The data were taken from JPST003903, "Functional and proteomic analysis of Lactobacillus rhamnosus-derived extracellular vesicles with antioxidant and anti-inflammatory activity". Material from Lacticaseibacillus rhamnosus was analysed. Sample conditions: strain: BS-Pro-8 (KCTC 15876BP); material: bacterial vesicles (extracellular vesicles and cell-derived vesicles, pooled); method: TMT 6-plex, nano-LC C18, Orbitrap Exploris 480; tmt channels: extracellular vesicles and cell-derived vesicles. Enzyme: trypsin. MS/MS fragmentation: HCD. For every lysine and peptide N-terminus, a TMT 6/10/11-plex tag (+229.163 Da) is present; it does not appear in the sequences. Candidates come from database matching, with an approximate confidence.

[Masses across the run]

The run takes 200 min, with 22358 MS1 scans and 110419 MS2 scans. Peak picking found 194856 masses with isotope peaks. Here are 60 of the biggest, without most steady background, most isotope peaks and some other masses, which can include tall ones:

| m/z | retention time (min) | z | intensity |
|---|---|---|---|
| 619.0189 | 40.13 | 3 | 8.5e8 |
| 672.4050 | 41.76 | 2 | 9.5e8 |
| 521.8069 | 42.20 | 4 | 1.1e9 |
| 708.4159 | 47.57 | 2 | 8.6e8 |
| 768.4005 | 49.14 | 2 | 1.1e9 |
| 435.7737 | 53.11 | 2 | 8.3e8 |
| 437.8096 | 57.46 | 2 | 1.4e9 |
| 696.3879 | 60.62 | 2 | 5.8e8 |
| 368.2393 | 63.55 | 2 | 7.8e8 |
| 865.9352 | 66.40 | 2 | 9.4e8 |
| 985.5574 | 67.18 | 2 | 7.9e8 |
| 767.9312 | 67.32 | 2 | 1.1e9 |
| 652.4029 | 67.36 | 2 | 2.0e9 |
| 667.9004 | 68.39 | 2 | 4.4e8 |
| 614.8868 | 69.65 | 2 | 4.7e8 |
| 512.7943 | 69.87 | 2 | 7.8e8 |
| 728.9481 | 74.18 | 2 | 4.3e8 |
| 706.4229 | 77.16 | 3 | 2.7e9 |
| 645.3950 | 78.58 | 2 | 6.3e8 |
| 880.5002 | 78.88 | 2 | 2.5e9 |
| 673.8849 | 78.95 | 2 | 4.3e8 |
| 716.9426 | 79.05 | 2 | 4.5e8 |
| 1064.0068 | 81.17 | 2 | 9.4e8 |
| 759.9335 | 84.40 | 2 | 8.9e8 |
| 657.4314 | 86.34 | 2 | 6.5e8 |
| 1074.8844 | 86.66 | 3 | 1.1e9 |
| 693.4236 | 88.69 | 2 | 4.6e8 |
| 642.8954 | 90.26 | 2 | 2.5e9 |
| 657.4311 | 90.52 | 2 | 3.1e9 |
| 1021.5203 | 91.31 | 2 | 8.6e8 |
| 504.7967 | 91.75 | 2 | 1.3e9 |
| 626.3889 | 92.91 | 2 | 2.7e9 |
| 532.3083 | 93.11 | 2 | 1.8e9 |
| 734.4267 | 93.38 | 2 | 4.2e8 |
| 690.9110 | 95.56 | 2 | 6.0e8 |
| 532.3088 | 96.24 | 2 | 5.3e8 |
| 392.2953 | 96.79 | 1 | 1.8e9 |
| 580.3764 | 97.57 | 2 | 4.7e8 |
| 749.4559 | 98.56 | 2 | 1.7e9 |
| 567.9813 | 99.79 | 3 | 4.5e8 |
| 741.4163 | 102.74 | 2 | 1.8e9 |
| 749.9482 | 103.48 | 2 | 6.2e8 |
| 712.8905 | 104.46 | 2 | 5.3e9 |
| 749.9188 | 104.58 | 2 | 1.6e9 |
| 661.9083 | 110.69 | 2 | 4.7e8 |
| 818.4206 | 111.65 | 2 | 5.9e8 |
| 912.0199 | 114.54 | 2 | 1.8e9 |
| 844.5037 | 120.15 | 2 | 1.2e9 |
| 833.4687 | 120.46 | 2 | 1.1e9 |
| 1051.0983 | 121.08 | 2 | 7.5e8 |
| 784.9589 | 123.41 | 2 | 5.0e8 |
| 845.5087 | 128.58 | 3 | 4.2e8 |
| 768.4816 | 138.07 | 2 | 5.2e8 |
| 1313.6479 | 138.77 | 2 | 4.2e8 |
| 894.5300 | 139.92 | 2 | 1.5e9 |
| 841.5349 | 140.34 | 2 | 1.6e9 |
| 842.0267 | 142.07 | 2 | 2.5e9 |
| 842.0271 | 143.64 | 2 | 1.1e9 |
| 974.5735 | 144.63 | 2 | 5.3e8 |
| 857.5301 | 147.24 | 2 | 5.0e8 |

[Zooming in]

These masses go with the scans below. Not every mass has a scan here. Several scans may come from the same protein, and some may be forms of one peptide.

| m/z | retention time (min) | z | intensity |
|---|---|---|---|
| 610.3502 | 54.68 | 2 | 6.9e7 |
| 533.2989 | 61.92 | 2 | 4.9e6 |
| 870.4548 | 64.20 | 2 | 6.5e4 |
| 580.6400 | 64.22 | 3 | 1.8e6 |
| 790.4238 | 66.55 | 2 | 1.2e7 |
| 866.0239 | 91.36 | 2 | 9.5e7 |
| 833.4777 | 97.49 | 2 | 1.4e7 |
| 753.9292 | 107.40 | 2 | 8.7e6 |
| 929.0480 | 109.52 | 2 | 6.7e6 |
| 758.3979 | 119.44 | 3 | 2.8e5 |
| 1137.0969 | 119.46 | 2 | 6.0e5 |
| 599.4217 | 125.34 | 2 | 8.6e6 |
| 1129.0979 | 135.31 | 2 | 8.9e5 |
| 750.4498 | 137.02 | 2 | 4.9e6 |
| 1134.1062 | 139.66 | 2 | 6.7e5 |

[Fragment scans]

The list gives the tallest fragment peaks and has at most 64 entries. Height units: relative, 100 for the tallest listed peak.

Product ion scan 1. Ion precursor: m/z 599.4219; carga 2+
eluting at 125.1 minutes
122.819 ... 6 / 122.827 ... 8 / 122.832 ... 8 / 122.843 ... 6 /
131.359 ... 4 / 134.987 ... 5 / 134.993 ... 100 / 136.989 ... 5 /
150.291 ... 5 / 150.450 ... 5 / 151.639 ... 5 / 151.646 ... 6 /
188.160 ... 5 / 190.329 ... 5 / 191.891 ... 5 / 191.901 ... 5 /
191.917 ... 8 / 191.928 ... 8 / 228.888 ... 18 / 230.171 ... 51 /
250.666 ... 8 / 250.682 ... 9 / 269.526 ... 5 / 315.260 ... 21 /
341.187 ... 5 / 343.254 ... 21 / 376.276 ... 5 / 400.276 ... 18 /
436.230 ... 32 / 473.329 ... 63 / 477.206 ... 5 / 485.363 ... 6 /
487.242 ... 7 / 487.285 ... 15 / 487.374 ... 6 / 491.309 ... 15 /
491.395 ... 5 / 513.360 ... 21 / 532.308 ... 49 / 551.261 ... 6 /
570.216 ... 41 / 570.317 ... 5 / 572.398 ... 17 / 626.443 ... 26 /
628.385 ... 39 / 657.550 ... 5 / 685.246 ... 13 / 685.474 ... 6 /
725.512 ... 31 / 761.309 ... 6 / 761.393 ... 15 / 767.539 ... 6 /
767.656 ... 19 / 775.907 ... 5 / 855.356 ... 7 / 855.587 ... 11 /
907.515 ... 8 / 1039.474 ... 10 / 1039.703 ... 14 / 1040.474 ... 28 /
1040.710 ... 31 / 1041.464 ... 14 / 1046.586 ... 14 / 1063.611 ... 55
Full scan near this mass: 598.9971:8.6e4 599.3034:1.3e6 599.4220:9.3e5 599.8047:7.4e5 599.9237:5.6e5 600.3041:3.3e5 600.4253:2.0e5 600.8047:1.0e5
Suggested sequence: IGLLVPK
Reliability: 0.99
Not ruled out: none
Source protein: WelF (welF, Q58Z25)
What each peak is:
473.329 y2
230.171 intact tag
725.512 b5
626.443 b4
315.260 a1
513.360 b3
343.254 b1
400.276 b2
572.398 y3
855.587 y6
685.474 y4
485.363 a3
376.276 y1

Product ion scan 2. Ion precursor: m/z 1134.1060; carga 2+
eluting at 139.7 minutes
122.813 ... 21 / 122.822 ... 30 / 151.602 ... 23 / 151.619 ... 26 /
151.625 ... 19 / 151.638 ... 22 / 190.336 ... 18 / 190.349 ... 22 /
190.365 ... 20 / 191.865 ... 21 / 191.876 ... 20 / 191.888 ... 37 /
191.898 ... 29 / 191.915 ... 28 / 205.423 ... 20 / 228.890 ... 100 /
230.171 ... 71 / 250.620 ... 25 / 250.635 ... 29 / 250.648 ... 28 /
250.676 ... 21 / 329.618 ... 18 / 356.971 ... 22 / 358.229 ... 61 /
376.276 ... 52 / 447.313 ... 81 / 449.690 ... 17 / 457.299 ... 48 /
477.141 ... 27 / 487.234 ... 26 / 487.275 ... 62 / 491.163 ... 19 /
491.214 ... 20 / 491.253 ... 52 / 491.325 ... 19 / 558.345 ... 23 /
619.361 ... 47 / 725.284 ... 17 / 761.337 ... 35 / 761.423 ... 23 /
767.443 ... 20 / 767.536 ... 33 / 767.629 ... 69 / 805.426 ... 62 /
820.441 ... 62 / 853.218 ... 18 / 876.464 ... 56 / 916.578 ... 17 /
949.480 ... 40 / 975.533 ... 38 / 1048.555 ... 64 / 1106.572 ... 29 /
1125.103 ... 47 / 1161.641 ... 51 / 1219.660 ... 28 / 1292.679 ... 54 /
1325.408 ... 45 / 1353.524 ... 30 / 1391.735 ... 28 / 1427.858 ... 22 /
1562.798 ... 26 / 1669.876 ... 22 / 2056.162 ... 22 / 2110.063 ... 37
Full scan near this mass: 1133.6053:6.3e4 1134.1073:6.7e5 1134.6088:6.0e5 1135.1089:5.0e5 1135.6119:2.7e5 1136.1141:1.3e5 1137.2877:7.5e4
Suggested sequence: QVTFDEVIMVAGEGDAK
Reliability: 0.99
Not ruled out: none
Source protein: Large ribosomal subunit protein bL21 (rplU, A0A0D6UE79)
What each peak is:
447.313 y2
230.171 intact tag
1048.555 b7
805.426 y6
820.441 b5
358.229 b1
876.464 y7
1292.679 b9
376.276 y1
1161.641 b8
457.299 b2
1125.103 precursor-H2O^2
619.361 y4
949.480 b6
975.533 y8
1106.572 y9
1391.735 b10
1219.660 y10
1562.798 y13
558.345 b3
491.214 internal FDEV

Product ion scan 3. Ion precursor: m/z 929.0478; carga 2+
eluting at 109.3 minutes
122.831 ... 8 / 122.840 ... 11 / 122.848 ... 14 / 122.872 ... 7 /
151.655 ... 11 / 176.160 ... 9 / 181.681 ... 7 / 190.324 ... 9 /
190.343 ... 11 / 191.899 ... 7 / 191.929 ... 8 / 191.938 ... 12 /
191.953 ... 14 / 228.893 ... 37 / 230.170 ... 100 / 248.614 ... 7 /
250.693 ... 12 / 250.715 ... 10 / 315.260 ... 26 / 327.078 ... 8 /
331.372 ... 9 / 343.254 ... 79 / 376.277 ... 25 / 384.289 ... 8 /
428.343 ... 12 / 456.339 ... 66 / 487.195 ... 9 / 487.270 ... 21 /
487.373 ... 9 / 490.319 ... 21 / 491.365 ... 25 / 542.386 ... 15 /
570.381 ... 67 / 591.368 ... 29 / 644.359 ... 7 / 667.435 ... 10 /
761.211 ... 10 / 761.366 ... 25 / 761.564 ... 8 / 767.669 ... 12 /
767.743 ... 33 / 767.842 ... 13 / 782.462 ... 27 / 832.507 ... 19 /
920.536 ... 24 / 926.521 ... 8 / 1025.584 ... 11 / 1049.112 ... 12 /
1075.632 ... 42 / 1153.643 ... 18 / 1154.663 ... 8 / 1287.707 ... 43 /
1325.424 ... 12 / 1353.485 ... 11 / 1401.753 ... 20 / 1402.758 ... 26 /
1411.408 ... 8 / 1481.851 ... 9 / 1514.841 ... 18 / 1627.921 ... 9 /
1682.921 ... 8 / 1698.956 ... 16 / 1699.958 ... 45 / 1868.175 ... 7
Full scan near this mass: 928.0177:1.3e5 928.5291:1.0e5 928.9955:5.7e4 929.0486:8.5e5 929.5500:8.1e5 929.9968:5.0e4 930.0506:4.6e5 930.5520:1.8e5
Suggested sequence: LINPDGSVQLTNK
Reliability: 0.99
Not ruled out: none
Source protein: WelF (welF, Q58Z25)
What each peak is:
230.170 intact tag
343.254 b1
570.381 b3
456.339 b2
1287.707 y10
1075.632 y8
591.368 y3
782.462 b5
1402.758 y11 M+1
315.260 a1
376.277 y1
920.536 precursor-NH3^2
490.319 y2
1401.753 y11
832.507 y5
1514.841 y12
1153.643 b9
542.386 a3
428.343 a2
1025.584 b8
667.435 b4
926.521 b7
644.359 y10^2

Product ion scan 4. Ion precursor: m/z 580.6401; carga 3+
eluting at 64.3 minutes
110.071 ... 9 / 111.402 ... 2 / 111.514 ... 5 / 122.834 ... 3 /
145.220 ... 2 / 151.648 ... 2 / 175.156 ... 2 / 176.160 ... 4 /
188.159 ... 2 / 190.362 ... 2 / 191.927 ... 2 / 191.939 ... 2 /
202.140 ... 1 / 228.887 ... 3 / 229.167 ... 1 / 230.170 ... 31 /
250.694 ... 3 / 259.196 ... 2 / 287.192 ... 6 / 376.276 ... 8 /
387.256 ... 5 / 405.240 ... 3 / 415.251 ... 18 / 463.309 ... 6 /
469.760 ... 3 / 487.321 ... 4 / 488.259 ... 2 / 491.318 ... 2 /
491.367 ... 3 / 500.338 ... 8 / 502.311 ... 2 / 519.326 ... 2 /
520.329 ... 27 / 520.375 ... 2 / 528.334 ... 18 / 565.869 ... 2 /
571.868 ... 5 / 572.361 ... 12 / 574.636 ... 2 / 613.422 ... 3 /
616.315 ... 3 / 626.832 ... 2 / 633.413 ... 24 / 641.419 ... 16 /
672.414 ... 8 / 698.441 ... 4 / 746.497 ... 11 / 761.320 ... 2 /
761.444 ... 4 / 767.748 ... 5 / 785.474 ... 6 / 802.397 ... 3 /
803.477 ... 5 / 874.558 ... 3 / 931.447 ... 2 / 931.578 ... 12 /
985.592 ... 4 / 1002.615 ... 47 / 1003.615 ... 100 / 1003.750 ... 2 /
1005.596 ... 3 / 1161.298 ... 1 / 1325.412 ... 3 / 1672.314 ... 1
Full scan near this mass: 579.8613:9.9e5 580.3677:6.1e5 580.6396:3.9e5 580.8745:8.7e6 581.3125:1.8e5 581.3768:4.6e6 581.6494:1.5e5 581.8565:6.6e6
Suggested sequence: LTVEHEWQQANR
Reliability: 0.90
Not ruled out: none
Source protein: WelF (welF, Q58Z25)
What each peak is:
230.170 intact tag
110.071 imm(H)
672.414 b4
405.240 b5^2
802.397 y6
469.760 b6^2
616.315 y5
931.447 y7
626.832 b8^2
574.636 precursor-H2O^3
488.259 y4

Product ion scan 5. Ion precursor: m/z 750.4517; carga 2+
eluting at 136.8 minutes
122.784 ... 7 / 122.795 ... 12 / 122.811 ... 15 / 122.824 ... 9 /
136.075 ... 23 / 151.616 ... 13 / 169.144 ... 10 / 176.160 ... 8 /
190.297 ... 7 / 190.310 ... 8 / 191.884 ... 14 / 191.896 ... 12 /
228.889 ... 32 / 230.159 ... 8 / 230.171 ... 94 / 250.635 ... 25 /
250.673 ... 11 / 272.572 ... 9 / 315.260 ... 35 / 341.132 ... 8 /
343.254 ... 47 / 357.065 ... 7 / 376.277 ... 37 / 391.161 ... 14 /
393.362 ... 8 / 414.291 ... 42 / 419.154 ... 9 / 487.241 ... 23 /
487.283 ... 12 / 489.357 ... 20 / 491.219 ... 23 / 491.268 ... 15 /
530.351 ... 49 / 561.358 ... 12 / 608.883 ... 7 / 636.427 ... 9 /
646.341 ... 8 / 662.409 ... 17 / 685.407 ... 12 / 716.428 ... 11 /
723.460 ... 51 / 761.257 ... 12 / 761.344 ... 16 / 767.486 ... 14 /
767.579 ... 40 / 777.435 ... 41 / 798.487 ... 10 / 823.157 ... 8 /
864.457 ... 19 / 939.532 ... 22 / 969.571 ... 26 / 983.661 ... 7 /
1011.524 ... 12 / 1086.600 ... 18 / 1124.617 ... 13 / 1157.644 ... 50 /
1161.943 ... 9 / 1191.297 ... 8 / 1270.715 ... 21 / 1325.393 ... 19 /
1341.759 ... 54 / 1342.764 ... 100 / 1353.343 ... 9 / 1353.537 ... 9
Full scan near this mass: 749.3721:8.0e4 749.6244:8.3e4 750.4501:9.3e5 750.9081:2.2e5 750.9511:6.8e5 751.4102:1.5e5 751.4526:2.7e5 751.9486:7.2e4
Suggested sequence: IAFTDSFLK
Reliability: 0.99
Not ruled out: none
Source protein: WelF (welF, Q58Z25)
What each peak is:
230.171 intact tag
723.460 y4
1157.644 y8
343.254 b1
414.291 b2
777.435 b5
376.277 y1
315.260 a1
939.532 y6
489.357 y2
864.457 b6
1086.600 y7
662.409 b4
1124.617 b8
1011.524 b7
561.358 b3
636.427 y3

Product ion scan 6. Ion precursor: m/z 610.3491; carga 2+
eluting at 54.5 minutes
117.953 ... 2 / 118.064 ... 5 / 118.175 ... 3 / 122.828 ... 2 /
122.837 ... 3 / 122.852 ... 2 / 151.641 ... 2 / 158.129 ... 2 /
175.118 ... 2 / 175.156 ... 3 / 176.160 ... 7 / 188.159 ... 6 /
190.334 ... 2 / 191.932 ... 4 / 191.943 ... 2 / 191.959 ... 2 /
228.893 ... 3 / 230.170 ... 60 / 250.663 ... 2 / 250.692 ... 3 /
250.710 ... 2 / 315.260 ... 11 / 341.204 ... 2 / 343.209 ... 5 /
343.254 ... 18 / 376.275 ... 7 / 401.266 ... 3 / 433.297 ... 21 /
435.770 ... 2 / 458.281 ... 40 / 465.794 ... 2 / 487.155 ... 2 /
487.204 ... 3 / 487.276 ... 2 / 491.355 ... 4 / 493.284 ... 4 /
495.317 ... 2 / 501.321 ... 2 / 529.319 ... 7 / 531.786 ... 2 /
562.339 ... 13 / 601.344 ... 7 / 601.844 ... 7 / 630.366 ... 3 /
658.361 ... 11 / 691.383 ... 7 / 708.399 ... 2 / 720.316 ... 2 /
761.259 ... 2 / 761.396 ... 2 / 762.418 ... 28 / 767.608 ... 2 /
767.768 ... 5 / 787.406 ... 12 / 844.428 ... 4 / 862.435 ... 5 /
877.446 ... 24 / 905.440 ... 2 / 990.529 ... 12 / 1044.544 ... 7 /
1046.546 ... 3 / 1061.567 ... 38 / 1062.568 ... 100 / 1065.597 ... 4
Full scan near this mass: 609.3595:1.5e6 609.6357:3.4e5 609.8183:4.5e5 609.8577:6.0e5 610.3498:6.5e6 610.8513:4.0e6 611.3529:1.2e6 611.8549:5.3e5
Suggested sequence: LDAEEGK
Reliability: 0.99
Not ruled out: none
Source protein: Large ribosomal subunit protein bL21 (rplU, A0A0D6UE79)
What each peak is:
230.170 intact tag
458.281 b2
762.418 y5
877.446 y6
433.297 y2
343.254 b1
562.339 y3
787.406 b5
658.361 b4
315.260 a1
601.844 precursor-H2O^2 M+1
529.319 b3
691.383 y4
601.344 precursor-H2O^2
376.275 y1
844.428 b6
630.366 a4
501.321 a3

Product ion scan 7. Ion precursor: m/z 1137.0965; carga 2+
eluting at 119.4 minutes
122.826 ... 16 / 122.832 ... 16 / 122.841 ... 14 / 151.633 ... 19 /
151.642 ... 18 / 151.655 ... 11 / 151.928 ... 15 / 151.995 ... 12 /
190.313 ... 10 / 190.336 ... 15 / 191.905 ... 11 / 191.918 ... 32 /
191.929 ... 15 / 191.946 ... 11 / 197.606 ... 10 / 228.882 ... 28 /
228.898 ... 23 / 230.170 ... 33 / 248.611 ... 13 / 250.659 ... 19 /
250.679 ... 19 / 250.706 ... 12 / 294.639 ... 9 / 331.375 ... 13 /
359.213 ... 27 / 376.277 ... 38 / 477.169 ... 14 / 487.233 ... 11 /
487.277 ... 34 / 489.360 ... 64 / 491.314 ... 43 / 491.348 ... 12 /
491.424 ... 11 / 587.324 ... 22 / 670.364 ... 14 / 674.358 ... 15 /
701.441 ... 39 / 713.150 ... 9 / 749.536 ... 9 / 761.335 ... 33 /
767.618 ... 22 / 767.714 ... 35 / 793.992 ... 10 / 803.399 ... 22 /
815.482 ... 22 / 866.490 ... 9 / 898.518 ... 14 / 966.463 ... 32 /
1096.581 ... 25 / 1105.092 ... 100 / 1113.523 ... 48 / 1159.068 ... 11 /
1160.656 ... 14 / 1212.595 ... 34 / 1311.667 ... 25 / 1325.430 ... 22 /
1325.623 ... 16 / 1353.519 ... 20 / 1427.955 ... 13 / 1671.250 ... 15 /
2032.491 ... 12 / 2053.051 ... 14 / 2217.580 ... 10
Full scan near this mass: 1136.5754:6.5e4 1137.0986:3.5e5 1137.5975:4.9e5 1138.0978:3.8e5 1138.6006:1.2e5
Suggested sequence: EVESEYFVVM[+15.9949]NPDIK
Reliability: 0.99
Not ruled out: none
Source protein: WelF (welF, Q58Z25)
What each peak is:
1105.092 precursor-CH4SO^2
489.360 y2
1113.523 b7
701.441 y4
376.277 y1
1212.595 b8
230.170 intact tag
966.463 b6
359.213 b1
1311.667 b9
815.482 y5
803.399 b5
587.324 b3
674.358 b4
898.518 y6-CH4SO
1160.656 y8

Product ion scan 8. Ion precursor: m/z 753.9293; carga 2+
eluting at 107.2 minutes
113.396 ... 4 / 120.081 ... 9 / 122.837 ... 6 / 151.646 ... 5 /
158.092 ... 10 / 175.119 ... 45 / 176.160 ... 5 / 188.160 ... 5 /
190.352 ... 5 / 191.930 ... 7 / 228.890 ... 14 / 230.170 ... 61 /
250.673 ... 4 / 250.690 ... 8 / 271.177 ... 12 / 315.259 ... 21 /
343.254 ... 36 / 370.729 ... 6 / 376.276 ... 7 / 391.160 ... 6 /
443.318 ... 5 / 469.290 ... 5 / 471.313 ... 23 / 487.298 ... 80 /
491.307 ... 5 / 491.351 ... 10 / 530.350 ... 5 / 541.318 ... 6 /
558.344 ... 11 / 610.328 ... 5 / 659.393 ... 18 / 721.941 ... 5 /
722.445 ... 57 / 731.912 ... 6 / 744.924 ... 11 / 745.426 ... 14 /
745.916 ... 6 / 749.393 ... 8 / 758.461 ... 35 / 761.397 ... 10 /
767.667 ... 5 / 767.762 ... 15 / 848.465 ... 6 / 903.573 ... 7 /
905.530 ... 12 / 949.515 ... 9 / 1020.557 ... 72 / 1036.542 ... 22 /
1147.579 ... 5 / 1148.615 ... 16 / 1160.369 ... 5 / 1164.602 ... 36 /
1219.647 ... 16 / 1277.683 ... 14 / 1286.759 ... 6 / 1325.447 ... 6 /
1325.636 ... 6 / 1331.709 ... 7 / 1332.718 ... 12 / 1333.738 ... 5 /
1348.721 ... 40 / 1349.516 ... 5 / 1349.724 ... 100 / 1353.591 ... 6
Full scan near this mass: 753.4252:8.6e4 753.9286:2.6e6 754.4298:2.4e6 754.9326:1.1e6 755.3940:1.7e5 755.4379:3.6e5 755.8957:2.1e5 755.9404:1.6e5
Suggested sequence: LQSTVFDQAIR
Reliability: 0.99
Not ruled out: none
Source protein: WelF (welF, Q58Z25)
What each peak is:
487.298 y4
1020.557 b7
230.170 intact tag
175.119 y1
343.254 b1
1164.602 y10
758.461 b5
471.313 b2
1036.542 y9
315.259 a1
659.393 b4
1219.647 b9
1148.615 b8
745.426 precursor-H2O^2 M+1
905.530 b6
271.177 y2-NH3
744.924 precursor-H2O^2
558.344 b3
158.092 y1-NH3
120.081 imm(F)
949.515 y8
749.393 y6
541.318 b3-NH3
848.465 y7
391.160 internal FDQ
1147.579 y10-NH3
530.350 a3
469.290 y4-H2O
443.318 a2

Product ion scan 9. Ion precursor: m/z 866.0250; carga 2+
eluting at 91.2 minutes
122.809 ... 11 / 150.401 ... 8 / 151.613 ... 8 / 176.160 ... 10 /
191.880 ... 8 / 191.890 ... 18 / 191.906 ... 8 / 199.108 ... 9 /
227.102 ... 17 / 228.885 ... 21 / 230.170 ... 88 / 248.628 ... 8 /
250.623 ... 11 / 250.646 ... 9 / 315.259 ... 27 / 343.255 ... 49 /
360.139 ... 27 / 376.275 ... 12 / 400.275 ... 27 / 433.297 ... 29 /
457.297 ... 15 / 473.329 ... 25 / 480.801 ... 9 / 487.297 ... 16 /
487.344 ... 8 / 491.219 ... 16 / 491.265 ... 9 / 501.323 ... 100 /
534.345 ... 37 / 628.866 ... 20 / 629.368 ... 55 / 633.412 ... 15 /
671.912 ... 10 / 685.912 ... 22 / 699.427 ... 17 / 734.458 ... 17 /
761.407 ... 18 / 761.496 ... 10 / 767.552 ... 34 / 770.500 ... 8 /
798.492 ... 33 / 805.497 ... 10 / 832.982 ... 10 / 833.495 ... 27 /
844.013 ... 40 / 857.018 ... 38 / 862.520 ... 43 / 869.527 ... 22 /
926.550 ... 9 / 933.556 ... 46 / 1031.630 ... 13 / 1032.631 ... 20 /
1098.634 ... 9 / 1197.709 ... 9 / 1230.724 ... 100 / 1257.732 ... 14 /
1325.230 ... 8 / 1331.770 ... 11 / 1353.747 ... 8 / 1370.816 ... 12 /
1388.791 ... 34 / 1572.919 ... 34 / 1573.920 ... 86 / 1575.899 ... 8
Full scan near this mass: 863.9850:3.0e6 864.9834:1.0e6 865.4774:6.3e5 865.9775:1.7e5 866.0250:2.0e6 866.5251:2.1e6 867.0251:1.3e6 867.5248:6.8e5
Suggested sequence: IGTPTVAGATVTGK
Reliability: 0.99
Not ruled out: none
Source protein: Large ribosomal subunit protein bL21 (rplU, A0A0D6UE79)
What each peak is:
501.323 b3
1230.724 y11
230.170 intact tag
343.255 b1
933.556 y8
862.520 y7
857.018 precursor-H2O^2
534.345 y3
1388.791 y13
798.492 b6
433.297 y2
315.259 a1
400.275 b2
473.329 a3
869.527 b7
1032.631 y9
734.458 y5
699.427 b5
633.412 y4
376.275 y1
1331.770 y12
805.497 y6
1197.709 b11
199.108 internal TP
926.550 b8
1098.634 b10
770.500 a6

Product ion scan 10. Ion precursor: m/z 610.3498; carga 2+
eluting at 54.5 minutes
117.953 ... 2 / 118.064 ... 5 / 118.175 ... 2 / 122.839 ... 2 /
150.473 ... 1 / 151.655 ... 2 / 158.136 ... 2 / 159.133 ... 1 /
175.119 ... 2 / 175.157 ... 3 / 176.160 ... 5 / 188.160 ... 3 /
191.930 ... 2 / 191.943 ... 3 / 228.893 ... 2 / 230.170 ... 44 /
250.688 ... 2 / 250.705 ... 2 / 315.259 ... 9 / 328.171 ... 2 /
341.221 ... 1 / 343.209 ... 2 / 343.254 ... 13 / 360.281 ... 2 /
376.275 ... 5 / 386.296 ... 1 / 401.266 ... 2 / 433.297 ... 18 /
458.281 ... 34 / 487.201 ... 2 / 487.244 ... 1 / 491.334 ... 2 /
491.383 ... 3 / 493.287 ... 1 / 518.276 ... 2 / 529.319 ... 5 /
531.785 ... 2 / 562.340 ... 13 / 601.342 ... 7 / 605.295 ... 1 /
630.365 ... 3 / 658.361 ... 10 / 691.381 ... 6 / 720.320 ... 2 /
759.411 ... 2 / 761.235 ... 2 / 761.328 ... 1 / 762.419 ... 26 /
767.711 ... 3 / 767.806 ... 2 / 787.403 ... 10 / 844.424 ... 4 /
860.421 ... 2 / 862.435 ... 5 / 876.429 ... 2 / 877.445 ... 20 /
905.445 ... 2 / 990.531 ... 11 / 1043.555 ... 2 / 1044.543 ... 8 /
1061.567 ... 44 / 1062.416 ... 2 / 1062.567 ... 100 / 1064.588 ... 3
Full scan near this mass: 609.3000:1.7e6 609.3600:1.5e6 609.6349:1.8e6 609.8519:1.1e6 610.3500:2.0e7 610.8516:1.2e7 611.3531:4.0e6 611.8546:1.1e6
The same precursor as scan 6 and at about the same time. Recurring here: scan 6's b5, b6, y1, y2, y3, y4, y5 and y6.
Suggested sequence: LDAEEGK
Reliability: 0.99
Not ruled out: none
Source protein: Large ribosomal subunit protein bL21 (rplU, A0A0D6UE79)
What each peak is:
230.170 intact tag
458.281 b2
762.419 y5
877.445 y6
433.297 y2
343.254 b1
562.340 y3
787.403 b5
658.361 b4
315.259 a1
601.342 precursor-H2O^2
691.381 y4
529.319 b3
376.275 y1
844.424 b6
630.365 a4
860.421 y6-NH3
759.411 a5

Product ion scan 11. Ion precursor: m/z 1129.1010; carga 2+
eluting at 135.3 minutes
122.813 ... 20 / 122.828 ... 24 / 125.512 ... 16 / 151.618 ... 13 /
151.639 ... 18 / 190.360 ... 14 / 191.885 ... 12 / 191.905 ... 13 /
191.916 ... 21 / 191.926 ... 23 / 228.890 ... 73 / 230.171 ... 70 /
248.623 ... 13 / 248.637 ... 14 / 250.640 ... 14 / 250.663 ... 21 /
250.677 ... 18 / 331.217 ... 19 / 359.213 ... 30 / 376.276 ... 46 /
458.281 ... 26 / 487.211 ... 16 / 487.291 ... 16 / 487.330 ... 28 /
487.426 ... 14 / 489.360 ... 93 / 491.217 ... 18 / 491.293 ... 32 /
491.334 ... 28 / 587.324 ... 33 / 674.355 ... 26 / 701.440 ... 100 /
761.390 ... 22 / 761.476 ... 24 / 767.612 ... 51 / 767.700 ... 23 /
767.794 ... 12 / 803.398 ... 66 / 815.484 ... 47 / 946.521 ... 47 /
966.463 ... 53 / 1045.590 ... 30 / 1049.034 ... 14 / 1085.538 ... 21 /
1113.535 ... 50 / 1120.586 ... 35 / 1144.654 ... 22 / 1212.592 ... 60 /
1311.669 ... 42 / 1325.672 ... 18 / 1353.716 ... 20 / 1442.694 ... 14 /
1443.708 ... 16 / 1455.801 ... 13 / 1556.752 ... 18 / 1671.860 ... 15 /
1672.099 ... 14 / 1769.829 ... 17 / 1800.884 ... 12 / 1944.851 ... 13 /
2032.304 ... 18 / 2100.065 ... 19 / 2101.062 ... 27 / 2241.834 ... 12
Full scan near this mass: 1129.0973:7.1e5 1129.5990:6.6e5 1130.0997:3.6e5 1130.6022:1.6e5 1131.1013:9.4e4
Relative to scan 7, this peptide measures about 15.99 Da lighter. Shared peaks include that scan's b6, b7, b8, b9, y1, y2, y4 and y5. Moved by the same mass: that scan's y8 to 1144.654.
Suggested sequence: EVESEYFVVMNPDIK
Reliability: 0.99
Not ruled out: none
Source protein: WelF (welF, Q58Z25)
What each peak is:
701.440 y4
489.360 y2
230.171 intact tag
803.398 b5
1212.592 b8
966.463 b6
1113.535 b7
946.521 y6
815.484 y5
376.276 y1
1311.669 b9
1120.586 precursor-NH3^2
587.324 b3
359.213 b1
1045.590 y7
458.281 b2
674.355 b4
1144.654 y8
1085.538 a7
331.217 a1
1556.752 b11

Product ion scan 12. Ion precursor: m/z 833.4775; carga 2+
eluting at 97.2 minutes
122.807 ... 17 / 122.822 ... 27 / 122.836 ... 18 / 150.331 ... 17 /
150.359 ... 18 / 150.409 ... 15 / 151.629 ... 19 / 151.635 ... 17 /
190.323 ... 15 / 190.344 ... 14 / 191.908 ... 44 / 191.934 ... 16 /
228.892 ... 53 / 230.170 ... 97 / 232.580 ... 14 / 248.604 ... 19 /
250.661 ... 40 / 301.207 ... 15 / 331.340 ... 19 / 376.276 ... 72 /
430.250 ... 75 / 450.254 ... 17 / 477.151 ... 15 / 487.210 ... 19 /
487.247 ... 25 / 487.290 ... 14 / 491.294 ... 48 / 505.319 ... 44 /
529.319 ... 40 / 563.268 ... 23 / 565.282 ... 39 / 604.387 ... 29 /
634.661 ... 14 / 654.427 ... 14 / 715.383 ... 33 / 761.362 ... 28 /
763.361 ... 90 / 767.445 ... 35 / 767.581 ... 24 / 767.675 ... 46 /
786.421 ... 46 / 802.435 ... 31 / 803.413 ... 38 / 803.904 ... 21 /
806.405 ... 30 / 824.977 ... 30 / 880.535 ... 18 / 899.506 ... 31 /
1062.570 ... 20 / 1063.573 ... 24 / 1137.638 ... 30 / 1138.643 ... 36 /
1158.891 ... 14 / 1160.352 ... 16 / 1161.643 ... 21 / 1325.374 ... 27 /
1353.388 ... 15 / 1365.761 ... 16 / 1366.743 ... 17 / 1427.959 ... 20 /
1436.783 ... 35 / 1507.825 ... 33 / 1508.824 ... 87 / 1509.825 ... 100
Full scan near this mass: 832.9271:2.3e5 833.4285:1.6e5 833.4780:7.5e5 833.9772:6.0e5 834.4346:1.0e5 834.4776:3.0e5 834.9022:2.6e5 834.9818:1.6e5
Suggested sequence: AEVGEAIYVEK
Reliability: 0.99
Not ruled out: none
Source protein: Large ribosomal subunit protein bL21 (rplU, A0A0D6UE79)
What each peak is:
230.170 intact tag
430.250 b2
376.276 y1
786.421 b6
505.319 y2
529.319 b3
1138.643 y8 M+1
767.445 y4
715.383 b5
899.506 b7
1137.638 y8
604.387 y3
1063.573 b8 M+1
1161.643 b9
1062.570 b8
880.535 y5
301.207 b1

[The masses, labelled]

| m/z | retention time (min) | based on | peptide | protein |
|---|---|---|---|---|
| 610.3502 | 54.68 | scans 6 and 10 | LDAEEGK | rplU |
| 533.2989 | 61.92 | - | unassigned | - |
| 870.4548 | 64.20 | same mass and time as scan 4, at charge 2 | LTVEHEWQQANR | welF |
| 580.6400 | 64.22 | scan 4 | LTVEHEWQQANR | welF |
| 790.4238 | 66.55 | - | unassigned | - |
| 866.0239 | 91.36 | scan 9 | IGTPTVAGATVTGK | rplU |
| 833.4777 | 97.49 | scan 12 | AEVGEAIYVEK | rplU |
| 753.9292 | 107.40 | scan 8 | LQSTVFDQAIR | welF |
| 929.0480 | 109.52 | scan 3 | LINPDGSVQLTNK | welF |
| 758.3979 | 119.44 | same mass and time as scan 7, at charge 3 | EVESEYFVVM[+15.9949]NPDIK | welF |
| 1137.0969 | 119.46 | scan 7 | EVESEYFVVM[+15.9949]NPDIK | welF |
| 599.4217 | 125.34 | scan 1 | IGLLVPK | welF |
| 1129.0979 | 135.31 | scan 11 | EVESEYFVVMNPDIK | welF |
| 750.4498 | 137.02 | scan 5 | IAFTDSFLK | welF |
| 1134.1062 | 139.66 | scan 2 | QVTFDEVIMVAGEGDAK | rplU |

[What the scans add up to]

- Scans 1, 3, 4, 5, 7, 8 and 11: 6 peptides of WelF (welF, Q58Z25). These scans cover residues 46-54, 84-98, 118-148 and 225-236 of its 260 residues.
- Scans 2, 6, 9, 10 and 12: 4 peptides of Large ribosomal subunit protein bL21 (rplU, A0A0D6UE79). These scans cover residues 14-62 of its 103 residues.